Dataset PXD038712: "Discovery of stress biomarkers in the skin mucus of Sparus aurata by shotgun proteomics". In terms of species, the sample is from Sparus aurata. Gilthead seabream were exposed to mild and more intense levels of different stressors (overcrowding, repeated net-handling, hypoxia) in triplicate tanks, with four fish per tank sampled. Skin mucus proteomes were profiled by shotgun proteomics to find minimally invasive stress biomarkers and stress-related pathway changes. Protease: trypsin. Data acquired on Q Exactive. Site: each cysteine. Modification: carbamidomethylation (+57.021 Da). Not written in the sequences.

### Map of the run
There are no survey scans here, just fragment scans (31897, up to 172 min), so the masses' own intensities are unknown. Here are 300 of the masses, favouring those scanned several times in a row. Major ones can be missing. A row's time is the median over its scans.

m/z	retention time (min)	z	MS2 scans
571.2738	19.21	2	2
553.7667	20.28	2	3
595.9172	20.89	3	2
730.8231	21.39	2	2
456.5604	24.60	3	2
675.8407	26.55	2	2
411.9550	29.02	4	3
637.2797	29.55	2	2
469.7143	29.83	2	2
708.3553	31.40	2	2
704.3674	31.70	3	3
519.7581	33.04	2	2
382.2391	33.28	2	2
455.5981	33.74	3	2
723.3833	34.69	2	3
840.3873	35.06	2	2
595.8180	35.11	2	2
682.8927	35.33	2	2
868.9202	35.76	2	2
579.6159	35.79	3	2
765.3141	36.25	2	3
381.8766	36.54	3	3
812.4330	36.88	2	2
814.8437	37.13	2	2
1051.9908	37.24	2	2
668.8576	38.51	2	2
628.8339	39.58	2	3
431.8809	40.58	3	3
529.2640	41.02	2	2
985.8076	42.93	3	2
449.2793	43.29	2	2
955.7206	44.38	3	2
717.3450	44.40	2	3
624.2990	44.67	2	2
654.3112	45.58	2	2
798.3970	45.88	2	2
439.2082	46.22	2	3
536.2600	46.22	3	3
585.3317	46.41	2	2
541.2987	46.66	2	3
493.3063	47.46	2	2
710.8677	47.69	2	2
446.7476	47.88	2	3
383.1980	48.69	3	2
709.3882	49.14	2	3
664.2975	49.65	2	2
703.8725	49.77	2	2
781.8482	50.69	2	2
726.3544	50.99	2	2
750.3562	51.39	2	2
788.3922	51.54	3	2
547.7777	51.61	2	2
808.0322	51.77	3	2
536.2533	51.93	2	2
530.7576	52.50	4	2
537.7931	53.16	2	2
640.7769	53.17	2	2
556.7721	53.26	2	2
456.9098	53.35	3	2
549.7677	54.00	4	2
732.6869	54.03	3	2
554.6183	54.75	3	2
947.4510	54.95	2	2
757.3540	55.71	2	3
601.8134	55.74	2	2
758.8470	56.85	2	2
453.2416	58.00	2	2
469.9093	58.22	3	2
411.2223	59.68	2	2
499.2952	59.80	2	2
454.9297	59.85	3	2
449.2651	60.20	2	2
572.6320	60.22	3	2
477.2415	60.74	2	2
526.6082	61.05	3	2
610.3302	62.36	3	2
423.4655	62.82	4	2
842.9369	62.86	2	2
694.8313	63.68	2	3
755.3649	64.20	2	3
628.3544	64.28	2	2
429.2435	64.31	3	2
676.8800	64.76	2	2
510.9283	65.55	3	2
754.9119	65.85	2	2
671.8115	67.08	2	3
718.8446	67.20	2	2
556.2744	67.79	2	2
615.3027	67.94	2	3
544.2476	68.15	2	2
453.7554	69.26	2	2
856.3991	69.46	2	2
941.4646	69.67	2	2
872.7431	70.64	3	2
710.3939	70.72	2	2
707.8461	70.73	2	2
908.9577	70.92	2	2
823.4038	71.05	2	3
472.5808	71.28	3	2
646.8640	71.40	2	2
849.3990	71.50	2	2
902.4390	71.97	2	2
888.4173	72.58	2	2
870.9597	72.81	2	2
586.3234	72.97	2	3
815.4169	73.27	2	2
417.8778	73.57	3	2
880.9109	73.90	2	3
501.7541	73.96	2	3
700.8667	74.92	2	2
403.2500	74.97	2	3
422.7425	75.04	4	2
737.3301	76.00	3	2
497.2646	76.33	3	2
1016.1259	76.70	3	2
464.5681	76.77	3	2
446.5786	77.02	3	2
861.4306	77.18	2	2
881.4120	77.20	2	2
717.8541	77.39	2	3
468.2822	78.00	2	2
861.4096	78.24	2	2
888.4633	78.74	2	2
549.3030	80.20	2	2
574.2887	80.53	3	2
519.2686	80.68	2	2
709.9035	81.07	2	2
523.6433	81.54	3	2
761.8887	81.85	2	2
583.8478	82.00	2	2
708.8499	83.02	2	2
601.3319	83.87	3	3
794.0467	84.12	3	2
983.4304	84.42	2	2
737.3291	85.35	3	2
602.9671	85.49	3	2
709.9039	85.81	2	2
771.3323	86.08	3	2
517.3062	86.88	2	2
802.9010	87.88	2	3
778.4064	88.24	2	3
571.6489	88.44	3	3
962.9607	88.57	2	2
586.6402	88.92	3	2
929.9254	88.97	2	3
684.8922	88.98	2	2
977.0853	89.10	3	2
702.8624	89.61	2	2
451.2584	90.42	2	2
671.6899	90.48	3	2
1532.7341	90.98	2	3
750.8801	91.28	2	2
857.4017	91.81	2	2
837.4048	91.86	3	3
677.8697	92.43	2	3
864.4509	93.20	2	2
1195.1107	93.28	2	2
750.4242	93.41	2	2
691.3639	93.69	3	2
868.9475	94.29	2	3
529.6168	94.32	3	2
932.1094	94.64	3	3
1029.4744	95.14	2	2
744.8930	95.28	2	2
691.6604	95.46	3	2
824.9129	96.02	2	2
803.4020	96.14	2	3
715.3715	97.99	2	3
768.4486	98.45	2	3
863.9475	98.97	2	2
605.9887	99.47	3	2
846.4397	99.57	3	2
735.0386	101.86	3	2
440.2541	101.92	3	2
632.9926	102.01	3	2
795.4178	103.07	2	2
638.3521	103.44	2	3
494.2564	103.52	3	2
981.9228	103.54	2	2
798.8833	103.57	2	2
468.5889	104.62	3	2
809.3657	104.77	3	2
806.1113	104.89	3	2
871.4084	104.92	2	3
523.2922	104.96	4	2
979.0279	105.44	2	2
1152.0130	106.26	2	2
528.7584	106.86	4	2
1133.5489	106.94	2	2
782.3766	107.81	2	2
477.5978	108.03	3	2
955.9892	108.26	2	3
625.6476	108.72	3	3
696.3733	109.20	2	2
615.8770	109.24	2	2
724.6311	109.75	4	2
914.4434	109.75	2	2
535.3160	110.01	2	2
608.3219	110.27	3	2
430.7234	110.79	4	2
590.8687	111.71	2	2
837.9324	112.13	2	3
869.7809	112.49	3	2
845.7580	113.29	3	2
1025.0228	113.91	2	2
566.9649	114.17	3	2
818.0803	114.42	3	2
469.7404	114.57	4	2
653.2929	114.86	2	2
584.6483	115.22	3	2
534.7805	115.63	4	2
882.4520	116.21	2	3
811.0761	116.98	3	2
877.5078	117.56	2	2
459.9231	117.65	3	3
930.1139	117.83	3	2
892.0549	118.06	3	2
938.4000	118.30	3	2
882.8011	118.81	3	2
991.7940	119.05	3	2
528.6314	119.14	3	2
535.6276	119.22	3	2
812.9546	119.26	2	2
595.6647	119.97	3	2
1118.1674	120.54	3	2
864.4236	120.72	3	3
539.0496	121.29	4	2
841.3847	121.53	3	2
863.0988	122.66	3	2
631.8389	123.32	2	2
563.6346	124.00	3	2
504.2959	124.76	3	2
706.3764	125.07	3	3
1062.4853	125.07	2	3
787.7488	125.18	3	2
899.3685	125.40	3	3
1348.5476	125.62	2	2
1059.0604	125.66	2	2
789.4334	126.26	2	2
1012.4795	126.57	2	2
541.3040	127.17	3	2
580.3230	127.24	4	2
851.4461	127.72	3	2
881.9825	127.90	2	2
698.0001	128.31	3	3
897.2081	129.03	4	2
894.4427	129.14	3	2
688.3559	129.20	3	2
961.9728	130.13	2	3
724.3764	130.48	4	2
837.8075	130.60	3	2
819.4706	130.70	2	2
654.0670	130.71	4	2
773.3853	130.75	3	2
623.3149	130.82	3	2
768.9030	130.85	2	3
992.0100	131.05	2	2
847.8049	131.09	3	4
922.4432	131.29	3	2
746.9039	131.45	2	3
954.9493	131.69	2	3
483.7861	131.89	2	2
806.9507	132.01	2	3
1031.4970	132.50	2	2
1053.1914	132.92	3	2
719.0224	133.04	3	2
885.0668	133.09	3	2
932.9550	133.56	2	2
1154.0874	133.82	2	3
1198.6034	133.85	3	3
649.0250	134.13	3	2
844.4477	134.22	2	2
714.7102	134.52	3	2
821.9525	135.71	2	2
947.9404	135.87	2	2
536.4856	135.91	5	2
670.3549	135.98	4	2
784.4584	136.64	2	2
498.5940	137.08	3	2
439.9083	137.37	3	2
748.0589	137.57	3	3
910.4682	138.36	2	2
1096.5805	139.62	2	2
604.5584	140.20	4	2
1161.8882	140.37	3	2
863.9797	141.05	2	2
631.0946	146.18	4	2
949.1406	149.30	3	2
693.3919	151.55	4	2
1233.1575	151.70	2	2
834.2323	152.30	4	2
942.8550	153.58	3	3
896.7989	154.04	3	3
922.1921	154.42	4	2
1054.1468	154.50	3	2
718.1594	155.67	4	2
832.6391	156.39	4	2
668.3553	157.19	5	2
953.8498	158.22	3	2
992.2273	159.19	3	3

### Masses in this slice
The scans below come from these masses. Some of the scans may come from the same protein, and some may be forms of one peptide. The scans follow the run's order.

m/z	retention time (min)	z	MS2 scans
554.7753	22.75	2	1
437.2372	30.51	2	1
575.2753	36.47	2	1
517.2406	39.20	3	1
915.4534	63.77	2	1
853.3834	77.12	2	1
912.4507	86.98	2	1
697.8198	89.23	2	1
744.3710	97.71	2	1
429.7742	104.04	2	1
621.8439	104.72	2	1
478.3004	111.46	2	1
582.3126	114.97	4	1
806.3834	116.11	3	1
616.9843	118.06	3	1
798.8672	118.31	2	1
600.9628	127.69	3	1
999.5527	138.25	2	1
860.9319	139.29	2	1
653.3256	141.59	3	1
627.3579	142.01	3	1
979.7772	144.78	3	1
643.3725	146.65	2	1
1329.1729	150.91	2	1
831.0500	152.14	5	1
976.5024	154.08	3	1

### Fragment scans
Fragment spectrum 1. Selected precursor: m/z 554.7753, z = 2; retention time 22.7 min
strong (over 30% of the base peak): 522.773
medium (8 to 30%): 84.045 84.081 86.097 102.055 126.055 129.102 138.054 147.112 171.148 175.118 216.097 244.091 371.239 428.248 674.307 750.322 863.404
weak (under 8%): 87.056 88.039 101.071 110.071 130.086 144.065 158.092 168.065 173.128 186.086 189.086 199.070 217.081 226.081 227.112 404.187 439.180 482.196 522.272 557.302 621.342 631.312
Potential peptides:
1. SRSEVDLM(ox)R: low
Source protein: GMP reductase (GMPR2, A0A671UPA9), if the peptide is right
Fragment annotation: p-CH4SO(2+) at 522.773; imm. L/I at 86.097; y1 at 175.118; b6 at 674.307; imm. E at 102.055; imm. E-H2O at 84.045; y3-CH4SO at 371.239; imm. D at 88.039; b2-NH3 at 227.112; y5-H2O at 631.312; y1-NH3 at 158.092

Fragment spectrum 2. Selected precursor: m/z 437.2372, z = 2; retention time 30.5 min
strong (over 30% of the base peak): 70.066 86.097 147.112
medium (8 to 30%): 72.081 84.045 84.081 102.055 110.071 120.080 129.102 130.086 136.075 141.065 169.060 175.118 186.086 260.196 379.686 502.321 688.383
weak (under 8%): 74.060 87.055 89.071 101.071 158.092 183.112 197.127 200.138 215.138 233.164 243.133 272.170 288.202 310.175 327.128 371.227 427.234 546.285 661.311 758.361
Potential peptides:
1. ANGELELK: high
Source protein: Keratin, type I cytoskeletal 13-like (LOC115575999, A0A671WD04) (or a close relative)
Fragment annotation: imm. L/I at 86.097; y1 at 147.112; y1-H2O at 129.102; imm. K-NH3 at 84.081; y1-NH3 at 130.086; y2 at 260.196; imm. E-H2O at 84.045; imm. E at 102.055; b2-NH3 at 169.060; b2 at 186.086; y4 at 502.321; y6 at 688.383; EL internal at 243.133; imm. N at 87.055; a2 at 158.092; y3-H2O at 371.227; EL-CO internal at 215.138

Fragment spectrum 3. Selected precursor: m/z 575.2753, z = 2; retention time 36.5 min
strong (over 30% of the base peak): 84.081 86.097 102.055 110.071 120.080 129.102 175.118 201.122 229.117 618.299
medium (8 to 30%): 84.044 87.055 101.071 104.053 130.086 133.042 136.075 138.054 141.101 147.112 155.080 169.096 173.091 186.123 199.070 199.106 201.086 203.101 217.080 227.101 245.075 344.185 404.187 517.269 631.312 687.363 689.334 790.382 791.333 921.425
Potential peptides:
1. VEMTAPVSCR: high
Source protein: Heme binding protein 2 (HEBP2, A0A671XDL5)
Fragment annotation: y5 at 618.299; b2 at 229.117; a2 at 201.122; y1 at 175.118; imm. E at 102.055; y8 at 921.425; imm. E-H2O at 84.044; y7 at 790.382; y6 at 689.334; imm. C(cam) at 133.042; imm. M at 104.053

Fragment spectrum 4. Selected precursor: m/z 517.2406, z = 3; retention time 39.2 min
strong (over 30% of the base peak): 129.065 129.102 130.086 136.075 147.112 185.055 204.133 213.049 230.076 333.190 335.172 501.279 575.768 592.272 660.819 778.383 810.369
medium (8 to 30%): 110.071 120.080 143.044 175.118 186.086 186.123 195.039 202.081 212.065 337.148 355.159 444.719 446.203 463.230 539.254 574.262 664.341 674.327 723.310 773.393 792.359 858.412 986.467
Potential peptides:
1. DNGIRPSSMEQMGK: high
Source protein: Trifunctional enzyme subunit beta, mitochondrial (HADHB, A0A671VLM2)
Fragment annotation: y12(2+) at 660.819; y1 at 147.112; y1-H2O at 129.102; y2 at 204.133; y5 at 592.272; y3 at 335.172; b2 at 230.076; y1-NH3 at 130.086; y10(2+) at 575.768; b2-NH3 at 213.049; b8-NH3 at 810.369; y4-NH3 at 446.203; a2 at 202.081; y5-H2O at 574.262; y4 at 463.230; y6 at 723.310; y2-H2O at 186.123; b5-NH3 at 539.254; b2-H2O at 212.065

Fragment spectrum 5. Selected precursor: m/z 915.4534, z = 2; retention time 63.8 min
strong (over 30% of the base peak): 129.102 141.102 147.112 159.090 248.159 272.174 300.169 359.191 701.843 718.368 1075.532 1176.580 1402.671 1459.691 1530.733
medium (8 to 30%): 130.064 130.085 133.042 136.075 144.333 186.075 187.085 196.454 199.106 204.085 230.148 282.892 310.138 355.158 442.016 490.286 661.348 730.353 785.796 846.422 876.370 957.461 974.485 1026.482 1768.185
Potential peptides:
1. LWAGPETTQQGGNIETK: high
Source protein: Zinc finger protein 462 (ZNF462, A0A671VCK2)
Fragment annotation: b2 at 300.169; y15 at 1530.733; a2 at 272.174; y1-H2O at 129.102; y7 at 718.368; y11 at 1176.580; y14 at 1459.691; y13 at 1402.671; y1 at 147.112; y13(2+) at 701.843; y10 at 1075.532; y2 at 248.159; imm. W at 159.090; y3-H2O at 359.191; y14(2+) at 730.353; y8 at 846.422; y9 at 974.485; y1-NH3 at 130.085; y4 at 490.286; y6 at 661.348; y9-NH3 at 957.461; y2-H2O at 230.148; AGPE internal at 355.158

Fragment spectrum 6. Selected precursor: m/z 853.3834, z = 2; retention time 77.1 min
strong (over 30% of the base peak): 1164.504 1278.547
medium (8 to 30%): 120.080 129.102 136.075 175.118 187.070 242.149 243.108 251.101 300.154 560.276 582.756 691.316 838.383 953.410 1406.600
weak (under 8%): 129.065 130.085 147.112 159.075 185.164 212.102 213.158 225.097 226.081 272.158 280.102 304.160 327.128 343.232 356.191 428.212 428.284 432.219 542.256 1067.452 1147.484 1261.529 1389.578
Potential peptides:
1. DAIQNPNDFMQQER: high
Source protein: Family with sequence similarity 49 member A (CYRIA, A0A671VKU8)
Fragment annotation: y9 at 1164.504; y10 at 1278.547; y6 at 838.383; b3 at 300.154; b2 at 187.070; y1 at 175.118; IQ internal at 242.149; y5 at 691.316; y9(2+) at 582.756; y7 at 953.410; QN internal at 243.108; y4 at 560.276; imm. F at 120.080; y11 at 1406.600; a3 at 272.158; y8 at 1067.452; y9-NH3 at 1147.484; y3 at 432.219; b4 at 428.212; y11-NH3 at 1389.578; y10-NH3 at 1261.529; PND internal at 327.128; y2 at 304.160; NP internal at 212.102; IQN internal at 356.191; a2 at 159.075; b5 at 542.256

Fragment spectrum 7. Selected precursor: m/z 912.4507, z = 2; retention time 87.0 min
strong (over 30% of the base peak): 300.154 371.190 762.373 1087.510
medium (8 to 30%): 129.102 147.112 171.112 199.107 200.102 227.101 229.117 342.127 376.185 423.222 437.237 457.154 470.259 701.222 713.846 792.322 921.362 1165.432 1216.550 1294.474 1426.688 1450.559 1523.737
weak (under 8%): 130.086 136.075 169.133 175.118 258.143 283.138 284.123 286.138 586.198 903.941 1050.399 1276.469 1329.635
Potential peptides:
1. QATPPLEPENTWEGVR: fairly high
Source protein: Pre-mRNA-processing factor 40 homolog A (PRPF40A, A0A671YW23)
Fragment annotation: y13(2+) at 762.373; y9 at 1087.510; y13 at 1523.737; PPLE internal at 437.237; y12 at 1426.688; TP-CO internal at 171.112; b2 at 200.102; EP internal at 227.101; y10 at 1216.550; y12(2+) at 713.846; TP internal at 199.107; b3-H2O at 283.138; EGV internal at 286.138; b3-NH3 at 284.123; y1 at 175.118; y11 at 1329.635

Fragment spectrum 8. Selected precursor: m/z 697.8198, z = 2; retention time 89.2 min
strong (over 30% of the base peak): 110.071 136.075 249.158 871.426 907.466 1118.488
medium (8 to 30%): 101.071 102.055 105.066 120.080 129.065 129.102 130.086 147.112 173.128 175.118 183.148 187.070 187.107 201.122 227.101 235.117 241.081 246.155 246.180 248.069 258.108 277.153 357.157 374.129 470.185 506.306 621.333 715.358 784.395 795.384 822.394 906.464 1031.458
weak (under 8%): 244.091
Potential peptides:
1. LYSCSYDFIAR: fairly high
Source protein: Epidermal growth factor receptor kinase substrate 8-like protein 1 (LOC115571062, A0A671W3Y2)
Fragment annotation: imm. Y at 136.075; a2 at 249.158; y9 at 1118.488; y7 at 871.426; y1 at 175.118; imm. F at 120.080; y4 at 506.306; b2 at 277.153; y6 at 784.395; y8 at 1031.458; y2 at 246.155; SC internal at 248.069; y5 at 621.333

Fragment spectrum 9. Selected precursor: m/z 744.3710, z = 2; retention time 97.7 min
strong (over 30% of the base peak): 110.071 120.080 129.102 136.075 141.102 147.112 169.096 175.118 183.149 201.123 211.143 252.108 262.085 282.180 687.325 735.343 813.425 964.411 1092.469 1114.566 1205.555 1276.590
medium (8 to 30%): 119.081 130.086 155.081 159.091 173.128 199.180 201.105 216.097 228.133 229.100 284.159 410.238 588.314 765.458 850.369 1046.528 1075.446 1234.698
Potential peptides:
1. IPAIQNDFSYYR selected as M+1: high
Source protein: Family with sequence similarity 49 member A (CYRIA, A0A671VKU8)
Fragment annotation: PA internal at 169.096; imm. Y at 136.075; b3 at 282.180; y8 at 1092.469; y7 at 964.411; y11(2+) at 687.325; b2 at 211.143; y5 at 735.343; y1 at 175.118; PA-CO internal at 141.102; a2 at 183.149; y9 at 1205.555; y10 at 1276.590; imm. F at 120.080; y8-NH3 at 1075.446; y6 at 850.369; PAIQ internal at 410.238

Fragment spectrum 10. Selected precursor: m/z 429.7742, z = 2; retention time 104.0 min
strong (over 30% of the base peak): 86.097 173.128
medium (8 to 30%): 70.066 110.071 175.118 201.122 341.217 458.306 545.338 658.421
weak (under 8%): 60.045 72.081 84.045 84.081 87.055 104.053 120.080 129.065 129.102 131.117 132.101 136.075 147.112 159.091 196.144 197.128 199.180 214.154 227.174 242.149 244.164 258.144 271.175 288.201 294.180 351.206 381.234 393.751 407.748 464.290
Potential peptides:
1. SLLSGLIR: high
Source protein: GCN1 activator of EIF2AK4 (GCN1, A0A671VNW3)
Fragment annotation: imm. L/I at 86.097; a2 at 173.128; y5 at 545.338; b2 at 201.122; y6 at 658.421; y1 at 175.118; y4 at 458.306; y2 at 288.201; y2-NH3 at 271.175; LL-CO internal at 199.180; a1 at 60.045; LSG internal at 258.144; LL internal at 227.174

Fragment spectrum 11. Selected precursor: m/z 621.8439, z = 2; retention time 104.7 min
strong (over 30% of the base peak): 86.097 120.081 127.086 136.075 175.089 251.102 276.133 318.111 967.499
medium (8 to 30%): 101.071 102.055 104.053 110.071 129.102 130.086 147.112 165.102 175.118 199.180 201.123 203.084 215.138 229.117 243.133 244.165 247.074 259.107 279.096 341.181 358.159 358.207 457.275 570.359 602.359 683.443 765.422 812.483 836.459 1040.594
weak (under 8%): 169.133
Potential peptides:
1. AMDLEIIVNPK: high
Source protein: UTP--glucose-1-phosphate uridylyltransferase (UGP2, A0A671TX71)
Fragment annotation: imm. L/I at 86.097; a2 at 175.089; b3 at 318.111; y2 at 244.165; y1-H2O at 129.102; b2 at 203.084; y3 at 358.207; y6 at 683.443; y1 at 147.112; DL-CO internal at 201.123; y7 at 812.483; y5 at 570.359; y4 at 457.275; imm. M at 104.053; y9 at 1040.594; MD internal at 247.074; LE internal at 243.133; DLE internal at 358.159; y1-NH3 at 130.086; DL internal at 229.117; imm. E at 102.055; LE-CO internal at 215.138; y3-NH3 at 341.181

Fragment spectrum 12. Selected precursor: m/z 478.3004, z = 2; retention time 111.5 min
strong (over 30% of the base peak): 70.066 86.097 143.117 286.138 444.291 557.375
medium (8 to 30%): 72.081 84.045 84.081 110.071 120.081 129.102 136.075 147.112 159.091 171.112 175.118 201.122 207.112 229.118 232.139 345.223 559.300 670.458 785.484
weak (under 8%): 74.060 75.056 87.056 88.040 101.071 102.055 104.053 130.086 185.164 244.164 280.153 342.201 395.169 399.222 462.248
Potential peptides:
1. GIDLLVIGR: high
Source protein: Mth938 domain-containing protein (AAMDC, A0A671U9H0)
Fragment annotation: imm. L/I at 86.097; a2 at 143.117; b3 at 286.138; y5 at 557.375; y4 at 444.291; imm. V at 72.081; b2 at 171.112; y7 at 785.484; y1 at 175.118; ID-CO internal at 201.122; y6 at 670.458; y3 at 345.223; ID internal at 229.118; y2 at 232.139; b4 at 399.222; IDL internal at 342.201; imm. D at 88.040

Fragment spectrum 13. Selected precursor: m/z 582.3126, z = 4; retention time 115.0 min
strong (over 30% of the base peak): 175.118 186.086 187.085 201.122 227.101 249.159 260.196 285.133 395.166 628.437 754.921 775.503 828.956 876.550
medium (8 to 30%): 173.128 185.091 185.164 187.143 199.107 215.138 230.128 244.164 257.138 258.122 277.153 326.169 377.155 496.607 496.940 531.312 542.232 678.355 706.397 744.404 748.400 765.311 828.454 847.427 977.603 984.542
Potential peptides:
1. YLEQHFPSLNIENRPEVLK: fairly high
Source protein: Heterochromatin protein 1-binding protein 3 (HP1BP3, A0A671YHR3)
Fragment annotation: a2 at 249.159; y13(2+) at 754.921; y2 at 260.196; y14(2+) M+1 at 828.956; EQH internal at 395.166; PEV internal at 326.169; EQH-H2O internal at 377.155; y8 at 984.542; b2 at 277.153; y14(2+) at 828.454; y12(2+) at 706.397; EQHF internal at 542.232

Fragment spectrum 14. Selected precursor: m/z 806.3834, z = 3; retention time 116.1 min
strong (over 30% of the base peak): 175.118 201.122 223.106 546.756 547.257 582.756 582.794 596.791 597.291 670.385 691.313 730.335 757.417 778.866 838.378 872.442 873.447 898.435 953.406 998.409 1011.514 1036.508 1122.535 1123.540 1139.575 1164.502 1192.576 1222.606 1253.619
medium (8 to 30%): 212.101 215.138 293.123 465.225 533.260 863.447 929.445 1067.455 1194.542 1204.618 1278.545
Relative to scan 6, the neutral mass is about 711.38 Da heavier. Recurring here: scan 6's y1, y5, y6, y7, y8, y9, y9(2+) and y10. Shifted by that mass: that scan's b2 to 898.435 (b9 here), b3 to 1011.514 (b10 here), b4 to 1139.575 (b11 here), b5 to 1253.619 (b12 here).
Potential peptides:
1. GAGQEIRDAIQNPNDFMQQER: high
Source protein: Family with sequence similarity 49 member A (CYRIA, A0A671VKU8)
Fragment annotation: y9 at 1164.502; y1 at 175.118; b11-NH3 at 1122.535; b10 at 1011.514; b12 at 1253.619; y6 at 838.378; b9 at 898.435; b11 at 1139.575; y5 at 691.313; y7 at 953.406; y9(2+) at 582.756; y8 at 1067.455; y10 at 1278.545

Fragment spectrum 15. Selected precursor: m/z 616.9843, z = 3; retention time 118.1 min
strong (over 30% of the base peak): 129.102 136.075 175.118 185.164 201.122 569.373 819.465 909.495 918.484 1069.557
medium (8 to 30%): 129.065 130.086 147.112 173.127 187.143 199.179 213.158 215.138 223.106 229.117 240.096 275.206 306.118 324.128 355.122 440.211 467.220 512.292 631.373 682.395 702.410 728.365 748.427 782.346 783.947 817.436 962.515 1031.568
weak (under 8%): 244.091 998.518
Potential peptides:
1. QQDIMTTLTDAIQDKK: fairly high
Source protein: GCN1 activator of EIF2AK4 (GCN1, A0A671VNW3)
Fragment annotation: y1-H2O at 129.102; y8 at 918.484; y1 at 147.112; b3-NH3 at 355.122; y7 at 817.436; b2-NH3 at 240.096; y1-NH3 at 130.086; y2 at 275.206; y6 at 702.410; y9 at 1031.568; b4-H2O at 467.220; y5 at 631.373

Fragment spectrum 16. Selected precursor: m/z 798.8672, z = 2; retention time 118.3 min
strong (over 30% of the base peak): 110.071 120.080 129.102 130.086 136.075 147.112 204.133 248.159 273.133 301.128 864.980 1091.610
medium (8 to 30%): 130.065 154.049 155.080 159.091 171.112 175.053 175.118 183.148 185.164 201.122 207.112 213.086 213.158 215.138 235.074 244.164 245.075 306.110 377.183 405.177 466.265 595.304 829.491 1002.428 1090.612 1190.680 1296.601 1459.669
Potential peptides:
1. HYSVDDWVEFATK: high
Source protein: GMP reductase (GMPR2, A0A671UPA9)
Fragment annotation: imm. H at 110.071; imm. F at 120.080; imm. Y at 136.075; y1-H2O at 129.102; y1 at 147.112; b2 at 301.128; a2 at 273.133; y2 at 248.159; y1-NH3 at 130.086; y11 at 1296.601; imm. W at 159.091; y4 at 466.265; y5 at 595.304; y12 at 1459.669; b8 at 1002.428

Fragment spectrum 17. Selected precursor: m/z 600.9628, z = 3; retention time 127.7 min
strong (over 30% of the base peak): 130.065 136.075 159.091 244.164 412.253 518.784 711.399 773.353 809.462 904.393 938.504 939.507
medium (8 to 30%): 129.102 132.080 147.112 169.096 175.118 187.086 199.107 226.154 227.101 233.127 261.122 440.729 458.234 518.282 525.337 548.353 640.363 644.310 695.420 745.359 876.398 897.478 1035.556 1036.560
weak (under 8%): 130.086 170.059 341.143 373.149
Potential peptides:
1. TREAWEMWADIPAPK: high
Source protein: aldehyde dehydrogenase (NAD(+)) (ALDH7A1, A0A671URL5)
Fragment annotation: imm. W at 159.091; b6 at 773.353; y2 at 244.164; y4 at 412.253; b7 at 904.393; y7 at 711.399; y6 at 640.363; y8 at 897.478; y5 at 525.337; b5 at 644.310; a7 at 876.398; a6 at 745.359; y1-H2O at 129.102; y1 at 147.112; b4 at 458.234; y2-H2O at 226.154; y8-NH3(2+) at 440.729; PA internal at 169.096; WAD internal at 373.149; y1-NH3 at 130.086
Likely interfering peptide: YPENFFLLR, charge 2, m/z 599.82; its peaks: y1 at 175.118; b2 at 261.122; y4 at 548.353; y5 at 695.420; y6 at 809.462; y7 at 938.504; y8 at 1035.556

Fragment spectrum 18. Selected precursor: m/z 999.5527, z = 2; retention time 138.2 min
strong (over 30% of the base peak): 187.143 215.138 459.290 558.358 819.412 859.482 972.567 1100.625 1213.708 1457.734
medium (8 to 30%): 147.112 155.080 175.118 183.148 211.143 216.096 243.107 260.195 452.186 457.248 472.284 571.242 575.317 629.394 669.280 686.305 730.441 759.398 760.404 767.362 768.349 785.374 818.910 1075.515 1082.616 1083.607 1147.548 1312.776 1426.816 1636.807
Potential peptides:
1. TLDGGQNVIQLETAVGAAIK: fairly high
Source protein: UTP--glucose-1-phosphate uridylyltransferase (UGP2, A0A671TX71)
Fragment annotation: y12 at 1213.708; y11 at 1100.625; y5 at 459.290; a2 at 187.143; y10 at 972.567; y9 at 859.482; b2 at 215.138; y6 at 558.358; b8 at 785.374; y14 at 1426.816; y8 at 730.441; y1 at 147.112; b7-NH3 at 669.280; y13 at 1312.776; b8-H2O at 767.362; y7 at 629.394; y11-NH3 at 1083.607; b8-NH3 at 768.349; b7 at 686.305; y2 at 260.195; y11-H2O at 1082.616; QN internal at 243.107

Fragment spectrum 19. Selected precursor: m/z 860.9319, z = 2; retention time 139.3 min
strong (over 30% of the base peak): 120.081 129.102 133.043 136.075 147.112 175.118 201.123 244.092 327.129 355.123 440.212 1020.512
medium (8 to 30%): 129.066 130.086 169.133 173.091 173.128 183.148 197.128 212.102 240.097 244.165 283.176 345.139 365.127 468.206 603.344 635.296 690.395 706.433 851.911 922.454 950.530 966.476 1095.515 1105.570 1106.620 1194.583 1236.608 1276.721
Potential peptides:
1. QQDIMTTLTDAIQDK: low
Source protein: GCN1 activator of EIF2AK4 (GCN1, A0A671VNW3), if the peptide is right
Fragment annotation: y1-H2O at 129.102; y1 at 147.112; b3-NH3 at 355.123; y11 at 1236.608; y1-NH3 at 130.086; y10 at 1105.570; b4-NH3 at 468.206; p-H2O(2+) at 851.911; b2-NH3 at 240.097

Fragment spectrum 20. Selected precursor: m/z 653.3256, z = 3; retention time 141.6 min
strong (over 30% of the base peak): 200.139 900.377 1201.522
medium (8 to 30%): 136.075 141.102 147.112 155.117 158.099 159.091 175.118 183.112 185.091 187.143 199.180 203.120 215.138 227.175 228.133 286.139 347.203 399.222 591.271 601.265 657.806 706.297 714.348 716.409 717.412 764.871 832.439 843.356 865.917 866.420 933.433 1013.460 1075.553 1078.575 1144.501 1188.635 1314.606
Potential peptides:
1. NITTTLLGMLGHDEDATR: high
Source protein: GCN1 activator of EIF2AK4 (GCN1, A0A671VNW3)
Fragment annotation: a2 at 200.139; y11 at 1201.522; y8 at 900.377; b2 at 228.133; y9 at 1013.460; LL-CO internal at 199.180; LL internal at 227.175; y11(2+) at 601.265; y3 at 347.203; y12 at 1314.606; y7 at 843.356; y12(2+) at 657.806; y1 at 175.118; y16(2+) M+1 at 866.420; y6 at 706.297; y5 at 591.271; y16(2+) at 865.917; IT internal at 215.138; IT-CO internal at 187.143; y13(2+) at 714.348; y10 at 1144.501; y14(2+) at 764.871

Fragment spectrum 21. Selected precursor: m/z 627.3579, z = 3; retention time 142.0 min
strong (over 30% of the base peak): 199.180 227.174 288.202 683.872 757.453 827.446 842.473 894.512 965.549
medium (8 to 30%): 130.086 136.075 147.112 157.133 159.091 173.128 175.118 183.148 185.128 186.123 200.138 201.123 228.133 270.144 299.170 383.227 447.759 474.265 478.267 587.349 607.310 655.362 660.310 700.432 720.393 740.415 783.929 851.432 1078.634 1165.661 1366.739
Potential peptides:
1. LLSSLGGSSLAHGLLGELR: high
Source protein: GCN1 activator of EIF2AK4 (GCN1, A0A671VNW3)
Fragment annotation: a2 at 199.180; y7 at 757.453; y14(2+) at 683.872; y8 at 894.512; y17(2+) at 827.446; b2 at 227.174; y9 at 965.549; y2 at 288.202; LA-CO internal at 157.133; y15(2+) at 740.415; y1 at 175.118; LA internal at 185.128; y16(2+) at 783.929; LS-CO internal at 173.128; y8(2+) at 447.759; y14 at 1366.739; y4 at 474.265; LS internal at 201.123; y13(2+) at 655.362; y5 at 587.349; b4-H2O at 383.227; y10 at 1078.634; y11 at 1165.661; y6 at 700.432; LGG internal at 228.133

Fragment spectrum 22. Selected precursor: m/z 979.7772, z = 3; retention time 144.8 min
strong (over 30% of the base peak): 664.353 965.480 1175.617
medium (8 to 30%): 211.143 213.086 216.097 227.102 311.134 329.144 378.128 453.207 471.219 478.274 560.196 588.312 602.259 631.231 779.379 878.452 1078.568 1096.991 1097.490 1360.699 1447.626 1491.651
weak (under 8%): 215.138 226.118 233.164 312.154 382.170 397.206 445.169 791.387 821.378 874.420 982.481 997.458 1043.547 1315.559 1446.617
Potential peptides:
1. EAQAAMEGLNGQDMMGQPISVDWGFVR: fairly high
Source protein: RNA-binding protein 8A (RBM8A, A0A671W9X2)
Fragment annotation: y10 at 1175.617; y8 at 965.480; y5 at 664.353; y6 at 779.379; y12 at 1360.699; PI internal at 211.143; y10(2+) at 588.312; b3-H2O at 311.134; b5-H2O at 453.207; b5 at 471.219; y7 at 878.452; y9 at 1078.568; b6 at 602.259; y4 at 478.274; b3 at 329.144; QP internal at 226.118; b4-H2O at 382.170; b13 at 1315.559

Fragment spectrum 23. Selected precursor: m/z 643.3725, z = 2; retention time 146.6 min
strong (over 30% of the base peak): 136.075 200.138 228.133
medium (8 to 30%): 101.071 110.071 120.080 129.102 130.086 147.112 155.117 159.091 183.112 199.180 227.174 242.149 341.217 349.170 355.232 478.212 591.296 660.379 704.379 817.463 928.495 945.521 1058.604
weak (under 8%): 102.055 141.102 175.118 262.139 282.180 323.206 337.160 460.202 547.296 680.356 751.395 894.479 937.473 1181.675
Potential peptides:
1. NLLQLLLESDK: high
Source protein: GCN1 activator of EIF2AK4 (GCN1, A0A671VNW3)
Fragment annotation: a2 at 200.138; b2 at 228.133; y7 at 817.463; y9 at 1058.604; b3 at 341.217; y8 at 945.521; y6 at 704.379; y5 at 591.296; y1-H2O at 129.102; y3 at 349.170; y8-NH3 at 928.495; LQ internal at 242.149; y4 at 478.212; y1 at 147.112; LLQ internal at 355.232; LL-CO internal at 199.180; imm. Q at 101.071; y1-NH3 at 130.086; LL internal at 227.174; y4-H2O at 460.202; y2 at 262.139; imm. E at 102.055; b3-H2O at 323.206
Likely interfering peptide: GHAAPILYAVWAEAGYLK, charge 3, m/z 644.01; its peaks: b4 at 337.160; b6 at 547.296; b7 at 660.379; y6 at 680.356; y7 at 751.395; b9 at 894.479; y8 at 937.473

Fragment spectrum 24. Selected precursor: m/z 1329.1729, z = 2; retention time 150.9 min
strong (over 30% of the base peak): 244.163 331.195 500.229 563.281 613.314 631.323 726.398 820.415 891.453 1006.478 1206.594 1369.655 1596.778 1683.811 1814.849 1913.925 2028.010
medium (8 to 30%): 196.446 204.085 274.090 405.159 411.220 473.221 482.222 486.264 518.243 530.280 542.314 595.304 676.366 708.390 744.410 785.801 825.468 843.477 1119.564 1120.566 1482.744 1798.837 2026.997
Potential peptides:
1. TTSDLLLVMSNLYSLDAGSLTMSPK: high
Source protein: UTP--glucose-1-phosphate uridylyltransferase (UGP2, A0A671TX71)
Fragment annotation: y17 at 1814.849; y13 at 1369.655; y16 at 1683.811; y9 at 891.453; y18 at 1913.925; y12 at 1206.594; b6-H2O at 613.314; b6 at 631.323; y10 at 1006.478; y5 at 563.281; y8 at 820.415; y3 at 331.195; y19 M+1 at 2028.010; b7-H2O at 726.398; b5-H2O at 500.229; y15 at 1596.778; y2 at 244.163; y14 at 1482.744; b4 at 405.159; b7 at 744.410; b5 at 518.243; y19 at 2026.997; y11 M+1 at 1120.566; b8 at 843.477; y11 at 1119.564; b8-H2O at 825.468; y6 at 676.366

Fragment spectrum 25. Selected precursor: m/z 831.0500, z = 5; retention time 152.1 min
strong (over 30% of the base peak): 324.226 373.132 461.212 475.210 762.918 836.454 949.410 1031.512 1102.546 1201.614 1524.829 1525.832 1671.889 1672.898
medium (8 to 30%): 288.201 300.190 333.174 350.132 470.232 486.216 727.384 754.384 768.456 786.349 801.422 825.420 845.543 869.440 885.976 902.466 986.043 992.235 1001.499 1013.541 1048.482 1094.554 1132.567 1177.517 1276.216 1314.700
Potential peptides:
1. VM(ox)DRPGNYVEPTIITGLAHDALIVHTETFVPILYVLK: low
Source protein: aldehyde dehydrogenase (NAD(+)) (ALDH7A1, A0A671URL5), if the peptide is right
Fragment annotation: b8(2+) at 475.210; b8 at 949.410; y7 at 845.543; b10 at 1177.517; b7 at 786.349; y27(3+) at 992.235; b9 at 1048.482

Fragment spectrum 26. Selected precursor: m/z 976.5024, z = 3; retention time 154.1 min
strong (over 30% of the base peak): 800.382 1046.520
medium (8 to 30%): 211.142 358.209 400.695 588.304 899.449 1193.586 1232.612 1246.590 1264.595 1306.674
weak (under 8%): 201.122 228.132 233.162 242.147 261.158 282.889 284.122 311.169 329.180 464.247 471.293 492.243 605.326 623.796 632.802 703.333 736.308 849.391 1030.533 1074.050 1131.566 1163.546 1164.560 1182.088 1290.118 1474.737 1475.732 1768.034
Potential peptides:
1. LSQYLDESQVTPLFLFFVPDALNDR: high
Source protein: GCN1 activator of EIF2AK4 (GCN1, A0A671VNW3)
Fragment annotation: y7 at 800.382; y9 at 1046.520; y5 at 588.304; y8 at 899.449; y10 at 1193.586; PL internal at 211.142; PLF internal at 358.209; b11 at 1264.595; y11 at 1306.674; y7(2+) at 400.695; b11-H2O at 1246.590; b10 M+1 at 1164.560; LF internal at 261.158; LF-CO internal at 233.162; b3 at 329.180; b10 at 1163.546; b2 at 201.122; y6 at 703.333; b13 M+1 at 1475.732; b4 at 492.243; b13 at 1474.737; QV internal at 228.132; PDA internal at 284.122; PLFL internal at 471.293; b3-H2O at 311.169; b7 at 849.391; b5 at 605.326; a4 at 464.247

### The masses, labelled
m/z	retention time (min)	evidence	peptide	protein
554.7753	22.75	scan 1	SRSEVDLM(ox)R (uncertain)	GMPR2, if the peptide is right
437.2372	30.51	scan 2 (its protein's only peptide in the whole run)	ANGELELK	Keratin, type I cytoskeletal 13-like (A0A671WD04) (or a close relative) (rests on one peptide)
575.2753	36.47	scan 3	VEMTAPVSCR	HEBP2
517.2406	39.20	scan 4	DNGIRPSSMEQMGK	HADHB
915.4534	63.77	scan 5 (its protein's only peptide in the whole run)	LWAGPETTQQGGNIETK	ZNF462 (rests on one peptide)
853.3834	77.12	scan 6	DAIQNPNDFMQQER	CYRIA
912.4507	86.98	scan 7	QATPPLEPENTWEGVR	PRPF40A
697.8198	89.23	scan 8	LYSCSYDFIAR	Epidermal growth factor receptor kinase substrate 8-like protein 1 (A0A671W3Y2)
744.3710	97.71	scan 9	IPAIQNDFSYYR selected as M+1	CYRIA
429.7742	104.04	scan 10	SLLSGLIR	GCN1
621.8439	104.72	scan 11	AMDLEIIVNPK	UGP2
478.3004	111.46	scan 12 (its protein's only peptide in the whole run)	GIDLLVIGR	AAMDC (rests on one peptide)
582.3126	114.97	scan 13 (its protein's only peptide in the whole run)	YLEQHFPSLNIENRPEVLK	HP1BP3 (rests on one peptide)
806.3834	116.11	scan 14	GAGQEIRDAIQNPNDFMQQER	CYRIA
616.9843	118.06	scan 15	QQDIMTTLTDAIQDKK	GCN1
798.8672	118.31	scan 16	HYSVDDWVEFATK	GMPR2
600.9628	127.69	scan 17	TREAWEMWADIPAPK	ALDH7A1
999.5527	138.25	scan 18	TLDGGQNVIQLETAVGAAIK	UGP2
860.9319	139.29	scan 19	QQDIMTTLTDAIQDK (uncertain)	GCN1, if the peptide is right
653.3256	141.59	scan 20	NITTTLLGMLGHDEDATR	GCN1
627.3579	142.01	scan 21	LLSSLGGSSLAHGLLGELR	GCN1
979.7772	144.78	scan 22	EAQAAMEGLNGQDMMGQPISVDWGFVR	RBM8A
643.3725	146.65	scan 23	NLLQLLLESDK	GCN1
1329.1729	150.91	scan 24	TTSDLLLVMSNLYSLDAGSLTMSPK	UGP2
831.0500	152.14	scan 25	VM(ox)DRPGNYVEPTIITGLAHDALIVHTETFVPILYVLK (uncertain)	ALDH7A1, if the peptide is right
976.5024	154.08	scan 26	LSQYLDESQVTPLFLFFVPDALNDR	GCN1

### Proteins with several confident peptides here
- Scans 6, 9 and 14: 3 peptides of Family with sequence similarity 49 member A (CYRIA, A0A671VKU8). These scans cover residues 84-104 and 175-186 of its 346 residues.
- Scans 10, 15, 20, 21, 23 and 26: 6 peptides of GCN1 activator of EIF2AK4 (GCN1, A0A671VNW3). These scans cover residues 579-597, 1230-1254, 1366-1376, 1401-1416, 2176-2183 and 2410-2427 of its 2656 residues. Scan 19 may belong here too.
- Scans 11, 18 and 24: 3 peptides of UTP--glucose-1-phosphate uridylyltransferase (UGP2, A0A671TX71). These scans cover residues 347-377 and 397-421 of its 508 residues.